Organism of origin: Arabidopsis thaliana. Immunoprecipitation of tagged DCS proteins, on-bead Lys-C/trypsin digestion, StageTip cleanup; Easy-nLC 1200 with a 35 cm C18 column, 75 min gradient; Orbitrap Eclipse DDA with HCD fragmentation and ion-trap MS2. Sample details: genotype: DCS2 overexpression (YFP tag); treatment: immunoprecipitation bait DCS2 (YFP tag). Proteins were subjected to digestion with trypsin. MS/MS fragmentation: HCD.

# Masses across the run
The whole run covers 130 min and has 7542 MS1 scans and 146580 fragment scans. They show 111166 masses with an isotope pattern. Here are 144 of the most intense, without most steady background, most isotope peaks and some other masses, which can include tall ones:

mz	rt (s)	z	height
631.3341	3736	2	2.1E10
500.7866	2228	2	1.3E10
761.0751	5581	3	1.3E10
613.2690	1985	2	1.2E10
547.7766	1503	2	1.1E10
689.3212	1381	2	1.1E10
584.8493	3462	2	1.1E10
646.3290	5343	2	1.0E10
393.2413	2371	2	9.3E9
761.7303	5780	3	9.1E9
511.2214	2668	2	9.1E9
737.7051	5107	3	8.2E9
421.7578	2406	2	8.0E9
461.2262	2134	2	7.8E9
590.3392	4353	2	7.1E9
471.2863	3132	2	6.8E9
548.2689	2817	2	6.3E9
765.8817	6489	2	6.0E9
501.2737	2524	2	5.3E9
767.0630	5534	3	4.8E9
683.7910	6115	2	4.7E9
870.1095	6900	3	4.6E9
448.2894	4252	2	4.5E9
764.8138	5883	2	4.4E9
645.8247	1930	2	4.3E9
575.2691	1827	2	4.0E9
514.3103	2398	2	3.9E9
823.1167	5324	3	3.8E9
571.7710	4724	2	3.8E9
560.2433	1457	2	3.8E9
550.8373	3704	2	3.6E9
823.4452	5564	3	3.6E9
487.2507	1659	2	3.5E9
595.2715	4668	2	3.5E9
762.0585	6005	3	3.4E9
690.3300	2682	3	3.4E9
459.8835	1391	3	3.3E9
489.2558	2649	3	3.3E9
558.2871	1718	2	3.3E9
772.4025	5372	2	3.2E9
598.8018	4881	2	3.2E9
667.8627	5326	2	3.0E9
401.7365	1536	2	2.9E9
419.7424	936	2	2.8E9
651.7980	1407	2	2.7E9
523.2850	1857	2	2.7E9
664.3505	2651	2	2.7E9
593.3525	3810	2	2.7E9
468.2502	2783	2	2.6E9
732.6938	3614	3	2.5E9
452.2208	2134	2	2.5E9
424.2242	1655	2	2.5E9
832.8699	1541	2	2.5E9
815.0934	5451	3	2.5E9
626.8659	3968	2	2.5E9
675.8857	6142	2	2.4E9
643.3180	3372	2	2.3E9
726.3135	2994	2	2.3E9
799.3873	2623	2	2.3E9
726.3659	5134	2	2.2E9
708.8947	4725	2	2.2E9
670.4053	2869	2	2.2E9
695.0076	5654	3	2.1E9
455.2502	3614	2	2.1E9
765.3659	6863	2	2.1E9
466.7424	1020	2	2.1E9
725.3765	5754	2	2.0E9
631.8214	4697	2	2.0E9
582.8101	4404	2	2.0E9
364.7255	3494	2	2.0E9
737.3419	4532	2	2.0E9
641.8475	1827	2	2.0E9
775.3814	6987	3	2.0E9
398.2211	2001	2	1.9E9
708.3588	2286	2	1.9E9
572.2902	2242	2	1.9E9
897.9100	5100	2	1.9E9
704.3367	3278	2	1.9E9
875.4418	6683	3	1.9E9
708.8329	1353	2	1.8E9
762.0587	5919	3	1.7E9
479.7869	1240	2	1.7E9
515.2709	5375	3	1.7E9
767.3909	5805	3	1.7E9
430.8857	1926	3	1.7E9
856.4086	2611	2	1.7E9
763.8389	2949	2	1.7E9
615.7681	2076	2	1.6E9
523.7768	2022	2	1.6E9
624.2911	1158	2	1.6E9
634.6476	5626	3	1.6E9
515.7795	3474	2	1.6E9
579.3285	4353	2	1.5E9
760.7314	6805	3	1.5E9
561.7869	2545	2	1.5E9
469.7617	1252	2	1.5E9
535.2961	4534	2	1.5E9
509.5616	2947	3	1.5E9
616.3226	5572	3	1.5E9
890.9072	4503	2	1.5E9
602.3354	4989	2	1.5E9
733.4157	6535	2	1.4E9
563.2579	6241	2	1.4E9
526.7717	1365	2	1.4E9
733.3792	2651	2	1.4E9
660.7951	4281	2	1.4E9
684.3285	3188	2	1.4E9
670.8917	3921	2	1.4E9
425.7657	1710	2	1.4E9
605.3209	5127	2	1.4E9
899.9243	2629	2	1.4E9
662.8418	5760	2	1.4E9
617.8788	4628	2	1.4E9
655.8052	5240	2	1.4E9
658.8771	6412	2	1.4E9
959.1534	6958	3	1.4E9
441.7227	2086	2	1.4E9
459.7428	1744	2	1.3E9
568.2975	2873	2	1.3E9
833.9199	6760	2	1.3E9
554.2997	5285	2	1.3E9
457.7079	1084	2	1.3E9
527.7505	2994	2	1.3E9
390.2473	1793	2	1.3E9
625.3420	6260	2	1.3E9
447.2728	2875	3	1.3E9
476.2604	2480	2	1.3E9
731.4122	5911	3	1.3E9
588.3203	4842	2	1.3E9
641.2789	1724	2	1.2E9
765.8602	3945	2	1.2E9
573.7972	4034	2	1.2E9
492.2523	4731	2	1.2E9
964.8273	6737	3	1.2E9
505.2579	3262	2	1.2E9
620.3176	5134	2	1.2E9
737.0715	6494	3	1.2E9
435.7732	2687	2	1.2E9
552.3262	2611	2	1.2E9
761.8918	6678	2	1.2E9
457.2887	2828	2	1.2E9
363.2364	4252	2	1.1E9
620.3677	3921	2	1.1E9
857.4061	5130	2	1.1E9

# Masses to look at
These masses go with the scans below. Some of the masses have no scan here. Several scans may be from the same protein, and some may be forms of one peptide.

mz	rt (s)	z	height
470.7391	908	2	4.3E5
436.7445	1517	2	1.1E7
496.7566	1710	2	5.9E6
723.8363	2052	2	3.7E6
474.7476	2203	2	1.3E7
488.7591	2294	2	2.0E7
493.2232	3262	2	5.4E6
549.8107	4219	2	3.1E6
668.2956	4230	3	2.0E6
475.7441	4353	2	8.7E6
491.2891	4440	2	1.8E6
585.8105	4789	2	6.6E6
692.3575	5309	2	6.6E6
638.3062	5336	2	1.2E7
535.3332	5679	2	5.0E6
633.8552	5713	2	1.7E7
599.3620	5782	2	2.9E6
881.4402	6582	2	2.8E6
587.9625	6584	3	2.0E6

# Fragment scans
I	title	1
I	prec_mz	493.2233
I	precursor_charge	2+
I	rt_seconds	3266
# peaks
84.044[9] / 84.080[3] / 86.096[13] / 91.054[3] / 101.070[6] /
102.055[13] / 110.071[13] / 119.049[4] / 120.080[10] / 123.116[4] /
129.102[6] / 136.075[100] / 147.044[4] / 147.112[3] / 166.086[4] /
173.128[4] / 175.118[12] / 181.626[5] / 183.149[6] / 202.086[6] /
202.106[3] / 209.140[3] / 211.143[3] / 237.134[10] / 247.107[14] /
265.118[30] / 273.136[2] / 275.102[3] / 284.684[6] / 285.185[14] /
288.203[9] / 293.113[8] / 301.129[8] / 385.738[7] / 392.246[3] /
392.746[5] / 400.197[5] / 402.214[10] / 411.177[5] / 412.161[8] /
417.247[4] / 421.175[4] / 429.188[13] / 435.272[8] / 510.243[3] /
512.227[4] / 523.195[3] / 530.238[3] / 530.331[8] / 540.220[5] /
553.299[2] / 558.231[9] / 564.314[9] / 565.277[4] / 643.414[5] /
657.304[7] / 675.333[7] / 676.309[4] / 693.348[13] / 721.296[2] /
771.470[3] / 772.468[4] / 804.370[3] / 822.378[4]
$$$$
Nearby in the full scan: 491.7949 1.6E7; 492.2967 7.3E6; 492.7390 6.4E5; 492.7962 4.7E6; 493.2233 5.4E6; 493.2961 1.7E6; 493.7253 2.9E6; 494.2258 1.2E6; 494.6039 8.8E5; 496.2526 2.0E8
Assignment: YEQYHVF
Confidence in the match: strong, 85%
Assigned peaks: [(166.09, "y(1)"), (402.21, "y(3)"), (565.28, "y(4)"), (822.38, "y(6)"), (293.11, "b(2)"), (421.18, "b(3)"), (721.30, "b(5)"), (676.31, "y(5)-NH3"), (804.37, "y(6)-H2O"), (275.10, "b(2)-H2O"), (265.12, "a(2)"), (209.14, "internal HV-CO"), (237.13, "internal HV"), (273.14, "internal YH-CO"), (301.13, "internal YH"), (400.20, "internal YHV"), (429.19, "internal QYH"), (558.23, "internal EQYH"), (84.04, "imm. E-H2O"), (101.07, "imm. Q"), (102.06, "imm. E"), (110.07, "imm. H"), (120.08, "imm. F"), (136.08, "imm. Y")]

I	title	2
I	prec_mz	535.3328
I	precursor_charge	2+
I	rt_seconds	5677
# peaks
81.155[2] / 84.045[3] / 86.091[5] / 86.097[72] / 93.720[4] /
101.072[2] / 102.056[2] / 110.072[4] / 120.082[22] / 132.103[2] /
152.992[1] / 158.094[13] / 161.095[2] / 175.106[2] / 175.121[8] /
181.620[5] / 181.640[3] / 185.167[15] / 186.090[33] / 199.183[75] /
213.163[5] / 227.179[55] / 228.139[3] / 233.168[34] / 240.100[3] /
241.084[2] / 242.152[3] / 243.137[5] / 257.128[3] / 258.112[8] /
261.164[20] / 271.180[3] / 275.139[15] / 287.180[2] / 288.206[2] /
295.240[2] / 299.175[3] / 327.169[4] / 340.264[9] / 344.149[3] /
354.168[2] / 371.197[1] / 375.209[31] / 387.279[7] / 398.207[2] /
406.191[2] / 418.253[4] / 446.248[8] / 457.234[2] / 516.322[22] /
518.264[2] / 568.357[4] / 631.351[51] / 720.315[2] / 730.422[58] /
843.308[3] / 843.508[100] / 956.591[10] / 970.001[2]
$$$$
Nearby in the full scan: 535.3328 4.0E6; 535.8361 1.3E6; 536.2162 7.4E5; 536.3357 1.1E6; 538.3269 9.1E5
Assignment: LLLVDEVIR
Confidence in the match: very strong, 99%
Assigned peaks: [(175.12, "y(1)"), (288.21, "y(2)"), (387.28, "y(3)"), (516.32, "y(4)"), (631.35, "y(5)"), (730.42, "y(6)"), (843.51, "y(7)"), (956.59, "y(8)"), (227.18, "b(2)"), (340.26, "b(3)"), (158.09, "y(1)-NH3"), (271.18, "y(2)-NH3"), (199.18, "a(2)"), (185.17, "internal LV-CO"), (213.16, "internal LV"), (344.15, "internal VDE"), (457.23, "internal LVDE"), (84.05, "imm. E-H2O"), (86.10, "imm. L/I"), (102.06, "imm. E")]

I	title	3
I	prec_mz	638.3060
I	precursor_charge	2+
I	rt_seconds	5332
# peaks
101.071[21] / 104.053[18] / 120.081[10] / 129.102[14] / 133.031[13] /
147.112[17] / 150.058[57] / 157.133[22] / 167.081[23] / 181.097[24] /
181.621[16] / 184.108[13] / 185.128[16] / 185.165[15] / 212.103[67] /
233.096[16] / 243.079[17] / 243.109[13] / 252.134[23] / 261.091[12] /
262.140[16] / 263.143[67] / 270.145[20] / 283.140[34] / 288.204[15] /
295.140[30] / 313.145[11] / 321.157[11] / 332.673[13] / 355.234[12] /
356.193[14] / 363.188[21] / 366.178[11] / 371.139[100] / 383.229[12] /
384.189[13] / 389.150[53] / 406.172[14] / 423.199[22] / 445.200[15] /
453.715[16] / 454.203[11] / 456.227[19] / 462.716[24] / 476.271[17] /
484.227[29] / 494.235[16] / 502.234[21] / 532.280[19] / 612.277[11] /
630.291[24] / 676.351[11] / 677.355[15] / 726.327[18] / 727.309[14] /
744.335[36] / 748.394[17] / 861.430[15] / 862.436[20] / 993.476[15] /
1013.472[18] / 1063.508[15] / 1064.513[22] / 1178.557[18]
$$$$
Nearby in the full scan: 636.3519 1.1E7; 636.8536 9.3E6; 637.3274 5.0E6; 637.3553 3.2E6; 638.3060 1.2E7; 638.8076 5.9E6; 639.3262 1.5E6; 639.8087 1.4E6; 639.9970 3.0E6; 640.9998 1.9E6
Assignment: EMQIQNPTAIM
Confidence in the match: very strong, 99%
Assigned peaks: [(150.06, "y(1)"), (263.14, "y(2)"), (532.28, "y(5)"), (261.09, "b(2)"), (389.15, "b(3)"), (502.23, "b(4)"), (630.29, "b(5)"), (744.34, "b(6)"), (1013.47, "b(9)"), (243.08, "b(2)-H2O"), (371.14, "b(3)-H2O"), (484.23, "b(4)-H2O"), (612.28, "b(5)-H2O"), (726.33, "b(6)-H2O"), (727.31, "b(6)-NH3"), (233.10, "a(2)"), (252.13, "internal PTA-H2O"), (270.15, "internal PTA"), (356.19, "internal IQN"), (383.23, "internal PTAI"), (384.19, "internal NPTA"), (101.07, "imm. Q"), (104.05, "imm. M")]

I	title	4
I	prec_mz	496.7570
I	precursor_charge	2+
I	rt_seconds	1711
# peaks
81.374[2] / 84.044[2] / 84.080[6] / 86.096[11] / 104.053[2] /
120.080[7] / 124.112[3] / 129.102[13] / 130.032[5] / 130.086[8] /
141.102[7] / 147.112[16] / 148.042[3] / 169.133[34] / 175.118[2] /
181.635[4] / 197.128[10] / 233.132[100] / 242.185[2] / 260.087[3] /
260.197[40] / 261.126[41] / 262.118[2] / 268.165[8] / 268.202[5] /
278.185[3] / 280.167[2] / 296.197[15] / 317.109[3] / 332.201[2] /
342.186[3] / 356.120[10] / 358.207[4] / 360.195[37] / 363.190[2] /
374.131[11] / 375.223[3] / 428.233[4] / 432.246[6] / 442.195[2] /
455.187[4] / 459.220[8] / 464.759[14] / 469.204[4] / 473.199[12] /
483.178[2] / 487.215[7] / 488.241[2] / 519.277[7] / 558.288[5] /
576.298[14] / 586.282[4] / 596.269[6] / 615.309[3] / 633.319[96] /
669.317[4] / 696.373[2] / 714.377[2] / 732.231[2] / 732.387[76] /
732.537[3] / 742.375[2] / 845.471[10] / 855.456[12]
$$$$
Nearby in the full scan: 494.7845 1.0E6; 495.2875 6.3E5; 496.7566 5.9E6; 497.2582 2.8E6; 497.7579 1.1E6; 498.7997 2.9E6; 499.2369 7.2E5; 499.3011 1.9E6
Assignment: M[Oxidation]LVGGSGDIK
Confidence in the match: very strong, 99%
Assigned peaks: [(147.11, "y(1)"), (260.20, "y(2)"), (375.22, "y(3)"), (432.25, "y(4)"), (519.28, "y(5)"), (576.30, "y(6)"), (633.32, "y(7)"), (732.39, "y(8)"), (845.47, "y(9)"), (261.13, "b(2)"), (360.20, "b(3)"), (129.10, "y(1)-H2O"), (130.09, "y(1)-NH3"), (242.19, "y(2)-H2O"), (558.29, "y(6)-H2O"), (615.31, "y(7)-H2O"), (714.38, "y(8)-H2O"), (197.13, "b(2)-CH4SO"), (296.20, "b(3)-CH4SO"), (342.19, "b(3)-H2O"), (669.32, "b(8)-CH4SO"), (233.13, "a(2)"), (332.20, "a(3)"), (464.76, "parent-CH4SO++"), (488.24, "parent-NH3++"), (260.09, "internal SGD"), (317.11, "internal GSGD"), (84.08, "imm. K-NH3"), (86.10, "imm. L/I"), (104.05, "imm. M")]

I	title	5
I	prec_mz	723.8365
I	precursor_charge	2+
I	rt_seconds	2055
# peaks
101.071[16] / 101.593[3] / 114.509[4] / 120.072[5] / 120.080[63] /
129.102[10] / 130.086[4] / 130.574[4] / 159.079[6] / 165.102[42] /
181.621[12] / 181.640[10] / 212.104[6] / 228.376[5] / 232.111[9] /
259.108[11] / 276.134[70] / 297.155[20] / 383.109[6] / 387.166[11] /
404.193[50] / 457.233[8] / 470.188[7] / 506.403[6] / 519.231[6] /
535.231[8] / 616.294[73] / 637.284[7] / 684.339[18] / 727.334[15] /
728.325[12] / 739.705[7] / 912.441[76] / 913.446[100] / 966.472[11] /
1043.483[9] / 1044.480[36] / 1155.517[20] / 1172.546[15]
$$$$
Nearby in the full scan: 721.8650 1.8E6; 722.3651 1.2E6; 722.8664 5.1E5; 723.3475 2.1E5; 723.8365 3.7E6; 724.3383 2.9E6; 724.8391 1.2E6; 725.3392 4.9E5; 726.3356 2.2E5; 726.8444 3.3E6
Assignment: FQQMPAQPNEEK
Confidence in the match: strong, 90%
Assigned peaks: [(616.29, "y(5)"), (912.44, "y(8)"), (1043.48, "y(9)"), (276.13, "b(2)"), (404.19, "b(3)"), (535.23, "b(4)"), (129.10, "y(1)-H2O"), (130.09, "y(1)-NH3"), (259.11, "b(2)-NH3"), (387.17, "b(3)-NH3"), (212.10, "internal PN"), (297.16, "internal PAQ"), (470.19, "internal PNEE"), (101.07, "imm. Q"), (120.08, "imm. F")]

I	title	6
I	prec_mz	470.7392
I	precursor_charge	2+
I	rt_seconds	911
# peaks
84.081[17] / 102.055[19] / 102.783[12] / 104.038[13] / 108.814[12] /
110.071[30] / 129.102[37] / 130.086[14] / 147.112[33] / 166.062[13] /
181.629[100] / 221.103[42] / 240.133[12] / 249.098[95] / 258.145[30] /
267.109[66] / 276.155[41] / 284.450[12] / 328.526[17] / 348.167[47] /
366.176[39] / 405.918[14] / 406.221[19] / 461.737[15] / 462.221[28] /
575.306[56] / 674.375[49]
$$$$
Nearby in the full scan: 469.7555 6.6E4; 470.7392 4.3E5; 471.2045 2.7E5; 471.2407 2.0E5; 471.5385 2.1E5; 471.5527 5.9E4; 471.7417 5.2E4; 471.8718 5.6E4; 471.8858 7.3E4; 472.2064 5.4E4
Assignment: EHVLGEEK
Confidence in the match: very strong, 99%
Assigned peaks: [(147.11, "y(1)"), (276.16, "y(2)"), (462.22, "y(4)"), (575.31, "y(5)"), (674.38, "y(6)"), (406.22, "y(7)++"), (267.11, "b(2)"), (366.18, "b(3)"), (240.13, "b(4)++"), (129.10, "y(1)-H2O"), (130.09, "y(1)-NH3"), (258.15, "y(2)-H2O"), (249.10, "b(2)-H2O"), (348.17, "b(3)-H2O"), (102.06, "a(1)"), (461.74, "parent-H2O++"), (84.08, "imm. K-NH3"), (110.07, "imm. H")]

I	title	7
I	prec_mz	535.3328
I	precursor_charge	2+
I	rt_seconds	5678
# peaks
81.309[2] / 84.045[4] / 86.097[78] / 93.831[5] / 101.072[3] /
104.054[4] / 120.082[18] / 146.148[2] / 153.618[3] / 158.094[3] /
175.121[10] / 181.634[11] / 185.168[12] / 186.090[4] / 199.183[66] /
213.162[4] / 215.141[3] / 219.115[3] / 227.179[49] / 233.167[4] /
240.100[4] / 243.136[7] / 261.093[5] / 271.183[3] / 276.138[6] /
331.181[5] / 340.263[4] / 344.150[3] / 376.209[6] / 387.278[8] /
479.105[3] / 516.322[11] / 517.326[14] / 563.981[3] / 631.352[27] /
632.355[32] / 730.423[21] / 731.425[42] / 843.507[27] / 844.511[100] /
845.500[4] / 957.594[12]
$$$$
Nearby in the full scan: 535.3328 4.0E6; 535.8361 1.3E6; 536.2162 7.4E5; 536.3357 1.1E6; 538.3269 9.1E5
The same precursor as scan 2 and at about the same time. The peaks in common include that scan's b(2), b(3), y(1), y(3), y(4), y(5), y(6) and y(7).
Assignment: LLLVDEVIR
Confidence in the match: very strong, 99%
Assigned peaks: [(175.12, "y(1)"), (387.28, "y(3)"), (516.32, "y(4)"), (631.35, "y(5)"), (730.42, "y(6)"), (843.51, "y(7)"), (227.18, "b(2)"), (340.26, "b(3)"), (158.09, "y(1)-NH3"), (271.18, "y(2)-NH3"), (199.18, "a(2)"), (185.17, "internal LV-CO"), (213.16, "internal LV"), (344.15, "internal VDE"), (84.05, "imm. E-H2O"), (86.10, "imm. L/I")]

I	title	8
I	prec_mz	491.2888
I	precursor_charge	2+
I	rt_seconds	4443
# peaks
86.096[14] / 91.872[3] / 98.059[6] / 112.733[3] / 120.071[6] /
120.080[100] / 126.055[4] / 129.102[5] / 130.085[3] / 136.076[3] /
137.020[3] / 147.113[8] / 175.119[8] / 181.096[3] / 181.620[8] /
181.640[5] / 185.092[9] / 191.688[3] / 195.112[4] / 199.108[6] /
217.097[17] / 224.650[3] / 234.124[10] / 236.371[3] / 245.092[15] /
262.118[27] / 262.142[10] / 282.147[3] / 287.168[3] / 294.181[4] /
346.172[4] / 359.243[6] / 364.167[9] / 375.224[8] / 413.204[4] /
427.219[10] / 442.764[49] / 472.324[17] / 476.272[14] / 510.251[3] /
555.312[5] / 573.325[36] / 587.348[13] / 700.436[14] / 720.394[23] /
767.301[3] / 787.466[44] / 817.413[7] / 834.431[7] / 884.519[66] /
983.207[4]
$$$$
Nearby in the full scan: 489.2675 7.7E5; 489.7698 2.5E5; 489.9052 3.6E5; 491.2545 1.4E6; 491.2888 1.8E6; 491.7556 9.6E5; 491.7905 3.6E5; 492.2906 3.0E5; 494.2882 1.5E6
Assignment: PPSLDLLAR
Confidence in the match: very strong, 99%
Assigned peaks: [(175.12, "y(1)"), (359.24, "y(3)"), (472.32, "y(4)"), (587.35, "y(5)"), (294.18, "y(5)++"), (700.44, "y(6)"), (787.47, "y(7)"), (884.52, "y(8)"), (442.76, "y(8)++"), (195.11, "b(2)"), (282.15, "b(3)"), (510.25, "b(5)"), (413.20, "internal PSLD"), (86.10, "imm. L/I")]

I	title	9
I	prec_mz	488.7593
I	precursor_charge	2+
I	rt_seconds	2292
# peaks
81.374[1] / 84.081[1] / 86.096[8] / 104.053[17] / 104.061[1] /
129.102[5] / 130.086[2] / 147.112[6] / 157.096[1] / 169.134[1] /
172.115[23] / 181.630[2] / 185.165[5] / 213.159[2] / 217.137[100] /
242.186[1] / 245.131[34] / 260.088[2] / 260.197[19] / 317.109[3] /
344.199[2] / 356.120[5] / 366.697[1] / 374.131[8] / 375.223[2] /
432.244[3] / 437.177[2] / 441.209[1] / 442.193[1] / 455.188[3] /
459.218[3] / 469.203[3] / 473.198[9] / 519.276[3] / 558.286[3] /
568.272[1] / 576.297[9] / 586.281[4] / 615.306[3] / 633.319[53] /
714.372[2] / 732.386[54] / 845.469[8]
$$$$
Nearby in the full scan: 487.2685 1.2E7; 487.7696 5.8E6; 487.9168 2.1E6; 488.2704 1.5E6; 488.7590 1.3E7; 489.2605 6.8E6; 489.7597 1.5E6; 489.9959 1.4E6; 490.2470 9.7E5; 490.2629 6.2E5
Against scan 4, the neutral mass is about 16.00 Da lighter. Shared peaks include scan 4's y(2), y(3), y(4), y(5), y(6), y(7), y(8) and y(9). Moved by the same mass: that scan's b(2) to 245.13, b(3) to 344.20.
Assignment: MLVGGSGDIK
Confidence in the match: very strong, 99%
Assigned peaks: [(147.11, "y(1)"), (260.20, "y(2)"), (375.22, "y(3)"), (432.24, "y(4)"), (519.28, "y(5)"), (576.30, "y(6)"), (633.32, "y(7)"), (732.39, "y(8)"), (366.70, "y(8)++"), (845.47, "y(9)"), (245.13, "b(2)"), (344.20, "b(3)"), (129.10, "y(1)-H2O"), (130.09, "y(1)-NH3"), (242.19, "y(2)-H2O"), (558.29, "y(6)-H2O"), (615.31, "y(7)-H2O"), (714.37, "y(8)-H2O"), (217.14, "a(2)"), (157.10, "internal VG"), (185.17, "internal LV-CO"), (213.16, "internal LV"), (260.09, "internal SGD"), (317.11, "internal GSGD"), (84.08, "imm. K-NH3"), (86.10, "imm. L/I"), (104.05, "imm. M")]

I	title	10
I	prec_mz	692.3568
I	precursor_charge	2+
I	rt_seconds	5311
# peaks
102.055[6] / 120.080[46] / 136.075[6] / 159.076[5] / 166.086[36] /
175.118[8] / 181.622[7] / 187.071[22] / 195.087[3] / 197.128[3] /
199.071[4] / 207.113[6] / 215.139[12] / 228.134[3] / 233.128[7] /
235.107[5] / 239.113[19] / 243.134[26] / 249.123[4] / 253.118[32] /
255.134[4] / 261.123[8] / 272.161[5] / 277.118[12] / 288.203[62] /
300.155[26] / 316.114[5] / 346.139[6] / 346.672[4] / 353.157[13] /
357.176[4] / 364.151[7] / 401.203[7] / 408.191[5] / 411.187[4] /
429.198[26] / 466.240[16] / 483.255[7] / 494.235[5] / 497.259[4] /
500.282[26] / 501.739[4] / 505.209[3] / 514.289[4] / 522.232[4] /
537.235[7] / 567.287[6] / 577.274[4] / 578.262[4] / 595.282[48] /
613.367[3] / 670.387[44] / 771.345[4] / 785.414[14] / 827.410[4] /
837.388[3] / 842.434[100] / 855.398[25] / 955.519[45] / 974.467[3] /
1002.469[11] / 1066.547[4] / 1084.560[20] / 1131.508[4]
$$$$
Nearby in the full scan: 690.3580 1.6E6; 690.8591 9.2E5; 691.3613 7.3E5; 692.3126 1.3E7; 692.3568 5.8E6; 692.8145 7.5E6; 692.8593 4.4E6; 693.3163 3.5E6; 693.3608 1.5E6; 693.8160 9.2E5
Assignment: GEIEIGDGLPDIR
Confidence in the match: very strong, 99%
Assigned peaks: [(175.12, "y(1)"), (288.20, "y(2)"), (500.28, "y(4)"), (613.37, "y(5)"), (670.39, "y(6)"), (785.41, "y(7)"), (842.43, "y(8)"), (955.52, "y(9)"), (1084.56, "y(10)"), (187.07, "b(2)"), (300.16, "b(3)"), (429.20, "b(4)"), (771.35, "b(8)"), (483.26, "y(4)-NH3"), (1066.55, "y(10)-H2O"), (411.19, "b(4)-H2O"), (159.08, "a(2)"), (272.16, "a(3)"), (401.20, "a(4)"), (215.14, "internal EI-CO"), (243.13, "internal EI"), (102.06, "imm. E")]

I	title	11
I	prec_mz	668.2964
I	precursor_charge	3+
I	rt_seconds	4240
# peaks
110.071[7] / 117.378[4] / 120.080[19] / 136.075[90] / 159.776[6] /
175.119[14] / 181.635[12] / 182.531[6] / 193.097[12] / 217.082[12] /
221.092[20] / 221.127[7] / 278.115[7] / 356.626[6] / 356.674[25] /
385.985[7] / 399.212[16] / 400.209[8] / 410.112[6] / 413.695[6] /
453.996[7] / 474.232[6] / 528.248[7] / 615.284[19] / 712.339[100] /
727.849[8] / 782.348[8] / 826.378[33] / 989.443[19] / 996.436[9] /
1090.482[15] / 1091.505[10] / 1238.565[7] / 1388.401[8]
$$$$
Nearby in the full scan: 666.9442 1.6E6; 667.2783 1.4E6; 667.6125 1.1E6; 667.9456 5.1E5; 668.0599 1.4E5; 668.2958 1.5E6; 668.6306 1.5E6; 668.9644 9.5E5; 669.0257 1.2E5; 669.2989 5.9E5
Assignment: YGLDTSEFTYNPSESHR
Confidence in the match: very strong, 99%
Assigned peaks: [(175.12, "y(1)"), (399.21, "y(3)"), (528.25, "y(4)"), (615.28, "y(5)"), (712.34, "y(6)"), (356.67, "y(6)++"), (826.38, "y(7)"), (413.70, "y(7)++"), (989.44, "y(8)"), (1090.48, "y(9)"), (221.09, "b(2)"), (996.44, "b(9)-H2O"), (193.10, "a(2)"), (217.08, "internal DT"), (278.12, "internal YN"), (110.07, "imm. H"), (120.08, "imm. F"), (136.08, "imm. Y")]

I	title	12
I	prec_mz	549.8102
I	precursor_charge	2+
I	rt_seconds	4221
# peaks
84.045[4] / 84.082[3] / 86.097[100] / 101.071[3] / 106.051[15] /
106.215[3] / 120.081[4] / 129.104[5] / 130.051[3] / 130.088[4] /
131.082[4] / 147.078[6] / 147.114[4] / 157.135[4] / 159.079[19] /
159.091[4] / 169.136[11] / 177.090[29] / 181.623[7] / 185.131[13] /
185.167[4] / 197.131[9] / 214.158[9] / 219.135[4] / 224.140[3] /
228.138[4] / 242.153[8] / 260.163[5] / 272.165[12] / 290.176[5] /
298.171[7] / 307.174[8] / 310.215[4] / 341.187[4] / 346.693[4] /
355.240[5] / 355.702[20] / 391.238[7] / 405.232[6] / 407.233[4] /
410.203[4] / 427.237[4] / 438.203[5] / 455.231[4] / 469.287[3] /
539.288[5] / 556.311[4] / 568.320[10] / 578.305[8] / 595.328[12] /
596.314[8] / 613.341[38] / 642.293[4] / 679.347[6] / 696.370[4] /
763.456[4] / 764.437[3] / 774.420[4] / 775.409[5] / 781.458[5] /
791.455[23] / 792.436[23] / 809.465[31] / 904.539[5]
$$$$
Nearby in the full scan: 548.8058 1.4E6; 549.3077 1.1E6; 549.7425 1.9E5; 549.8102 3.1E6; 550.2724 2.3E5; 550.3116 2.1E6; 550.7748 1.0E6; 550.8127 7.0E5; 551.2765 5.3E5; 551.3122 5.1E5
Assignment: QLINSGPVIAS
Confidence in the match: very strong, 99%
Assigned peaks: [(106.05, "y(1)"), (177.09, "y(2)"), (290.18, "y(3)"), (242.15, "b(2)"), (355.24, "b(3)"), (469.29, "b(4)"), (556.31, "b(5)"), (613.34, "b(6)"), (809.47, "b(8)"), (159.08, "y(2)-H2O"), (272.17, "y(3)-H2O"), (224.14, "b(2)-H2O"), (539.29, "b(5)-NH3"), (595.33, "b(6)-H2O"), (596.31, "b(6)-NH3"), (791.46, "b(8)-H2O"), (792.44, "b(8)-NH3"), (904.54, "b(9)-H2O"), (101.07, "a(1)"), (214.16, "a(2)"), (157.14, "internal IA-CO"), (169.14, "internal PV-CO"), (185.13, "internal IA"), (197.13, "internal PV"), (228.14, "internal IN"), (310.22, "internal PVI"), (341.19, "internal SGPV"), (84.05, "imm. Q-NH3"), (86.10, "imm. L/I")]

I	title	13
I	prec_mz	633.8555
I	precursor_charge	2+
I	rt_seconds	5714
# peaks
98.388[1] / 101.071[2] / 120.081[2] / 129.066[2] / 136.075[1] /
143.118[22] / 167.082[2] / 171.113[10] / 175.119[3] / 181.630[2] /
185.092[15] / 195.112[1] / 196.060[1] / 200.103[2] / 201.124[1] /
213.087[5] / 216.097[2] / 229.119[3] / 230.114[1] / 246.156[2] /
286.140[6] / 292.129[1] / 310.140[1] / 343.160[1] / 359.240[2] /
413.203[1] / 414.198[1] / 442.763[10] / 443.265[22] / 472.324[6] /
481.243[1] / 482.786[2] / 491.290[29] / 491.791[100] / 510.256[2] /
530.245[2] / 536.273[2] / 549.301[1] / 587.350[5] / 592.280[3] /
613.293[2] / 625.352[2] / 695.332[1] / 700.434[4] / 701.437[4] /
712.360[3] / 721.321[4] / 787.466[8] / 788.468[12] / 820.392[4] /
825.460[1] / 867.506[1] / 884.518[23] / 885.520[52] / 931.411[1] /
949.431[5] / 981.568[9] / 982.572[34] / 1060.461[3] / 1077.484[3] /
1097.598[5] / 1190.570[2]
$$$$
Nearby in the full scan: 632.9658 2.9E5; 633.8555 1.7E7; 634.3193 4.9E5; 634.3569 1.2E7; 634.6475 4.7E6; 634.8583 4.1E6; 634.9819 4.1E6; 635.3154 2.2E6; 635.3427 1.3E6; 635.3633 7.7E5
Compared with scan 8, this peptide measures about 285.13 Da heavier. The peaks in common include that scan's y(1), y(3), y(4), y(5), y(6), y(7), y(8) and y(8)++.
Assignment: GIDPPSLDLLAR
Confidence in the match: very strong, 99%
Assigned peaks: [(175.12, "y(1)"), (246.16, "y(2)"), (359.24, "y(3)"), (472.32, "y(4)"), (587.35, "y(5)"), (700.43, "y(6)"), (787.47, "y(7)"), (884.52, "y(8)"), (442.76, "y(8)++"), (981.57, "y(9)"), (491.29, "y(9)++"), (171.11, "b(2)"), (286.14, "b(3)"), (143.12, "a(2)"), (310.14, "internal DPP"), (413.20, "internal PSLD"), (510.26, "internal PPSLD")]

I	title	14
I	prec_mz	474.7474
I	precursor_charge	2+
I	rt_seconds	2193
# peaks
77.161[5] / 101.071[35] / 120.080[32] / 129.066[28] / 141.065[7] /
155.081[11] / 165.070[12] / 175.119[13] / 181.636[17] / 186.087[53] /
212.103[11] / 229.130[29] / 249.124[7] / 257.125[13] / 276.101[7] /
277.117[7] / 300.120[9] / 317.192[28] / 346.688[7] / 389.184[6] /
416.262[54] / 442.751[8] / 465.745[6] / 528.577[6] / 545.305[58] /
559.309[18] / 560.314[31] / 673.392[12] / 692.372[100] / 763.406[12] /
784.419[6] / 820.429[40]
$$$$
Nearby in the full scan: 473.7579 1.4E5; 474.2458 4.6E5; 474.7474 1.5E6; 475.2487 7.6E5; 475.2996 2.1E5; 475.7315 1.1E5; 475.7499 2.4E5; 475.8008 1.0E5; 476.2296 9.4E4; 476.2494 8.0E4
Assignment: GAGAFEVAAR
Confidence in the match: very strong, 99%
Assigned peaks: [(175.12, "y(1)"), (317.19, "y(3)"), (416.26, "y(4)"), (545.31, "y(5)"), (692.37, "y(6)"), (346.69, "y(6)++"), (763.41, "y(7)"), (820.43, "y(8)"), (129.07, "b(2)"), (186.09, "b(3)"), (257.13, "b(4)"), (229.13, "y(2)-NH3"), (101.07, "a(2)"), (465.75, "parent-H2O++"), (249.12, "internal FE-CO"), (277.12, "internal FE"), (120.08, "imm. F")]

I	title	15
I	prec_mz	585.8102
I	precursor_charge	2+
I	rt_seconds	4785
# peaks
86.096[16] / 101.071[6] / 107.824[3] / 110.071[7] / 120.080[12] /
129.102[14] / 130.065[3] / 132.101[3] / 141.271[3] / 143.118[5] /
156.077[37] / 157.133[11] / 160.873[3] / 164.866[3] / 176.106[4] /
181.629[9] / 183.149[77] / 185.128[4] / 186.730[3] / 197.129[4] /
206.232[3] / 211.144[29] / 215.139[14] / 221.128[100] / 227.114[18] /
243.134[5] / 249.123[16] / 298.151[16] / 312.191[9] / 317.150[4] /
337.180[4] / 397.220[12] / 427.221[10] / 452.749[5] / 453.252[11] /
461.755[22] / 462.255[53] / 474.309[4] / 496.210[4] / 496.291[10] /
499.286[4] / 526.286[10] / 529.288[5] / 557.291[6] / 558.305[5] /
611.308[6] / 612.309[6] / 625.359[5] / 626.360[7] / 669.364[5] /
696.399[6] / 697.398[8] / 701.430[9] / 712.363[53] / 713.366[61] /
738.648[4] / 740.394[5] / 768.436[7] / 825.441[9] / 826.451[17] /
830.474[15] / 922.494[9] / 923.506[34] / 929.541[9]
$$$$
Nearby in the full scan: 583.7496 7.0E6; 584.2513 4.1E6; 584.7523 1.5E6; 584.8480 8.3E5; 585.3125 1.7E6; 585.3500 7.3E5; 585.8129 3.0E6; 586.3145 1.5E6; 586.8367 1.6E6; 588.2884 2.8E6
Assignment: TFPITDVVAAH
Confidence in the match: very strong, 99%
Assigned peaks: [(156.08, "y(1)"), (227.11, "y(2)"), (298.15, "y(3)"), (397.22, "y(4)"), (496.29, "y(5)"), (611.31, "y(6)"), (712.36, "y(7)"), (825.44, "y(8)"), (922.49, "y(9)"), (461.76, "y(9)++"), (249.12, "b(2)"), (452.75, "y(9)-H2O++"), (526.29, "y(10)-H2O++"), (221.13, "a(2)"), (183.15, "internal PI-CO"), (197.13, "internal IT-H2O"), (211.14, "internal PI"), (215.14, "internal IT"), (312.19, "internal PIT"), (427.22, "internal PITD"), (625.36, "internal PITDVV"), (86.10, "imm. L/I"), (110.07, "imm. H"), (120.08, "imm. F")]

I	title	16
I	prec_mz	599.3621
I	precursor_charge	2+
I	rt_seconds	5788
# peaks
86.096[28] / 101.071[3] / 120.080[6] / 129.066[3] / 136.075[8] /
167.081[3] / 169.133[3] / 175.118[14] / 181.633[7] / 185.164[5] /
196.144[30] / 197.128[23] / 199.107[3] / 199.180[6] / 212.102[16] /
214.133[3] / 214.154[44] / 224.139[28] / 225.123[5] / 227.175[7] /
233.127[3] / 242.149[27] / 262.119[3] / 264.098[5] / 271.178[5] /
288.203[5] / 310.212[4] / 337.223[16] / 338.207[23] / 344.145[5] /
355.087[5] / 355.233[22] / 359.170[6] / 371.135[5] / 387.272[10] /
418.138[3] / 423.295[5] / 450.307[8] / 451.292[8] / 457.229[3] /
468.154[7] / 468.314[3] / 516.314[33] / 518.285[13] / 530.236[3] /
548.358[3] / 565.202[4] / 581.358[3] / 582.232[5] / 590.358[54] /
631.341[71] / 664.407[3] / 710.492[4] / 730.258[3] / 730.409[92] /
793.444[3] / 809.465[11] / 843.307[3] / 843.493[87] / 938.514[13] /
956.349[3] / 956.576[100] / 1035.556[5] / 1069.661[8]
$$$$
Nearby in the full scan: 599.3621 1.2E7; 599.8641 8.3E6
Against scan 2, the neutral mass is about 128.06 Da heavier. Recurring here: that scan's y(1), y(2), y(3), y(4), y(5), y(6), y(7) and y(8). Shifted by that mass: scan 2's b(2) to 355.23 (b(3) here), b(3) to 468.31 (b(4) here).
Assignment: QLLLVDEVIR
Confidence in the match: very strong, 99%
Assigned peaks: [(175.12, "y(1)"), (288.20, "y(2)"), (387.27, "y(3)"), (516.31, "y(4)"), (631.34, "y(5)"), (730.41, "y(6)"), (843.49, "y(7)"), (956.58, "y(8)"), (1069.66, "y(9)"), (242.15, "b(2)"), (355.23, "b(3)"), (468.31, "b(4)"), (271.18, "y(2)-NH3"), (224.14, "b(2)-H2O"), (225.12, "b(2)-NH3"), (337.22, "b(3)-H2O"), (338.21, "b(3)-NH3"), (450.31, "b(4)-H2O"), (451.29, "b(4)-NH3"), (664.41, "b(6)-H2O"), (793.44, "b(7)-H2O"), (101.07, "a(1)"), (214.15, "a(2)"), (590.36, "parent-H2O++"), (199.18, "internal LL-CO"), (227.18, "internal LL"), (344.15, "internal VDE"), (457.23, "internal LVDE"), (86.10, "imm. L/I")]

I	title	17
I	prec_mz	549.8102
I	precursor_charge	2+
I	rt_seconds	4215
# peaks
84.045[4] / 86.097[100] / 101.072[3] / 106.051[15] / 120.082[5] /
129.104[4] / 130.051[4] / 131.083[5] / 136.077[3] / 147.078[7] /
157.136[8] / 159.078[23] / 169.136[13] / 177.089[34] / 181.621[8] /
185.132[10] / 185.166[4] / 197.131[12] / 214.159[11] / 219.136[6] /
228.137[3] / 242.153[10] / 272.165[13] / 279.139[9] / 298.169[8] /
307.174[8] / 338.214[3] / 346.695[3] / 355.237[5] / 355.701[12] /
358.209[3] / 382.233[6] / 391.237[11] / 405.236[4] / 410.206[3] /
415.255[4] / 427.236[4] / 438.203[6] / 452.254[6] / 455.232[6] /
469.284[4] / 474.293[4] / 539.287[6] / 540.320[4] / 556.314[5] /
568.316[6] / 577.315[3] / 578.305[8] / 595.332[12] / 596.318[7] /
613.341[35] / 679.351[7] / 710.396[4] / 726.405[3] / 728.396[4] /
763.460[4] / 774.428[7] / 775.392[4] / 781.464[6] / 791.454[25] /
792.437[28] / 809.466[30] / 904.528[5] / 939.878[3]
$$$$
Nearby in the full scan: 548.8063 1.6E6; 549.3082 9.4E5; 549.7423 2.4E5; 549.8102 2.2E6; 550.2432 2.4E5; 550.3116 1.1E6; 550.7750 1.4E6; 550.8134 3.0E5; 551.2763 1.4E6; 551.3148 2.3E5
The same precursor as scan 12 and at about the same time. Shared peaks include scan 12's b(2), b(3), b(4), b(5), b(6), b(8), y(1) and y(2).
Assignment: QLINSGPVIAS
Confidence in the match: very strong, 99%
Assigned peaks: [(106.05, "y(1)"), (177.09, "y(2)"), (242.15, "b(2)"), (355.24, "b(3)"), (469.28, "b(4)"), (556.31, "b(5)"), (613.34, "b(6)"), (710.40, "b(7)"), (809.47, "b(8)"), (159.08, "y(2)-H2O"), (272.17, "y(3)-H2O"), (338.21, "b(3)-NH3"), (452.25, "b(4)-NH3"), (539.29, "b(5)-NH3"), (595.33, "b(6)-H2O"), (596.32, "b(6)-NH3"), (791.45, "b(8)-H2O"), (792.44, "b(8)-NH3"), (904.53, "b(9)-H2O"), (101.07, "a(1)"), (214.16, "a(2)"), (781.46, "a(8)"), (157.14, "internal IA-CO"), (169.14, "internal PV-CO"), (185.13, "internal IA"), (197.13, "internal PV"), (228.14, "internal IN"), (84.05, "imm. Q-NH3"), (86.10, "imm. L/I")]

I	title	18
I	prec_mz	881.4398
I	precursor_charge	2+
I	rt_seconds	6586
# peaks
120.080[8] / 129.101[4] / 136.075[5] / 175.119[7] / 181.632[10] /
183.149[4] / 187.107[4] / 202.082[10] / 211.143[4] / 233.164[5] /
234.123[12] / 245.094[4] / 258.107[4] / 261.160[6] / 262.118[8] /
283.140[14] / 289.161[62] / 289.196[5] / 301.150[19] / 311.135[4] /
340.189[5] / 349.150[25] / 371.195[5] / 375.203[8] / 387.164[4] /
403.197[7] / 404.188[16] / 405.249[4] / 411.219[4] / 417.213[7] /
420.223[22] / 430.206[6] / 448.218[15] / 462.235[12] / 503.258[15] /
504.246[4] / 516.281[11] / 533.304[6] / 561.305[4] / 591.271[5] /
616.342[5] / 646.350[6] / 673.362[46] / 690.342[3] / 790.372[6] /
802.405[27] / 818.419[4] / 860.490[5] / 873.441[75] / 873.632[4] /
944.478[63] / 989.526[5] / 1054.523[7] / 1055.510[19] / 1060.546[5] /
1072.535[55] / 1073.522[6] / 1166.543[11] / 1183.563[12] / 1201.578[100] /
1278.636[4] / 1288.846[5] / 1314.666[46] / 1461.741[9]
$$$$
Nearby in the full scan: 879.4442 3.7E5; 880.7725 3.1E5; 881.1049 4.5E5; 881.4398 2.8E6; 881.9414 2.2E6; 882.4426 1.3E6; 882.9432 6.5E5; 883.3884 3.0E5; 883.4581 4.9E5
Assignment: VSNFLEQAAEGLVDGGR
Confidence in the match: very strong, 99%
Assigned peaks: [(175.12, "y(1)"), (289.16, "y(3)"), (404.19, "y(4)"), (503.26, "y(5)"), (616.34, "y(6)"), (673.36, "y(7)"), (802.41, "y(8)"), (873.44, "y(9)"), (944.48, "y(10)"), (1072.54, "y(11)"), (1201.58, "y(12)"), (1314.67, "y(13)"), (1461.74, "y(14)"), (187.11, "b(2)"), (301.15, "b(3)"), (448.22, "b(4)"), (561.31, "b(5)"), (690.34, "b(6)"), (387.16, "y(4)-NH3"), (1054.52, "y(11)-H2O"), (1055.51, "y(11)-NH3"), (1183.56, "y(12)-H2O"), (283.14, "b(3)-H2O"), (430.21, "b(4)-H2O"), (420.22, "a(4)"), (533.30, "a(5)"), (202.08, "internal SN"), (233.16, "internal FL-CO"), (234.12, "internal NF-CO"), (258.11, "internal EQ"), (261.16, "internal FL"), (262.12, "internal NF"), (349.15, "internal SNF"), (371.20, "internal LEQ"), (375.20, "internal NFL"), (462.24, "internal SNFL"), (504.25, "internal NFLE"), (120.08, "imm. F")]

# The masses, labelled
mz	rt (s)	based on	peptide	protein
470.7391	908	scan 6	EHVLGEEK	CCT6B (or a close relative)
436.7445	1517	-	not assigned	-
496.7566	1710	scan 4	M[Oxidation]LVGGSGDIK	CCT6B (or a close relative)
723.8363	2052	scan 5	FQQMPAQPNEEK	TOM2A
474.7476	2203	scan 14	GAGAFEVAAR	CCT6B (or a close relative)
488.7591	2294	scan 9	MLVGGSGDIK	CCT6B (or a close relative)
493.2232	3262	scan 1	YEQYHVF	SMT1
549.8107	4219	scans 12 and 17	QLINSGPVIAS	CCT6B (or a close relative)
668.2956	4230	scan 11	YGLDTSEFTYNPSESHR	TOM2A
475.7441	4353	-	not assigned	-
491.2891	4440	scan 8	PPSLDLLAR	CCT6B (or a close relative)
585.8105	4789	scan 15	TFPITDVVAAH	Zinc-binding dehydrogenase, putative (Q8LBA4)
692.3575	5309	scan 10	GEIEIGDGLPDIR	SMT1
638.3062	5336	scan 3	EMQIQNPTAIM	CCT6B (or a close relative)
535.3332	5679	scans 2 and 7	LLLVDEVIR	CCT6B (or a close relative)
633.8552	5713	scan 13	GIDPPSLDLLAR	CCT6B (or a close relative)
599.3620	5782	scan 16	QLLLVDEVIR	CCT6B (or a close relative)
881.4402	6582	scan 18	VSNFLEQAAEGLVDGGR	SMT1
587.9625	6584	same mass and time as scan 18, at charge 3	VSNFLEQAAEGLVDGGR	SMT1

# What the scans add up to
- Scans 1, 10 and 18: 3 peptides of Cycloartenol-C-24-methyltransferase (SMT1, Q9LM02). These scans cover residues 23-29, 218-230 and 304-320 of its 336 residues.
- Scans 2, 3, 4, 6, 7, 8, 9, 12, 13, 14, 16 and 17: 9 peptides of T-complex protein 1 subunit zeta 2 (CCT6B, Q8L7N0). These scans cover residues 45-54, 65-75, 298-309, 354-361, 412-421 and 505-525 of its 535 residues. Each could also come from a close relative.
- Scans 5 and 11: 2 peptides of Tobamovirus multiplication protein 2A (TOM2A, Q9C5W7). These scans cover residues 246-274 of its 280 residues.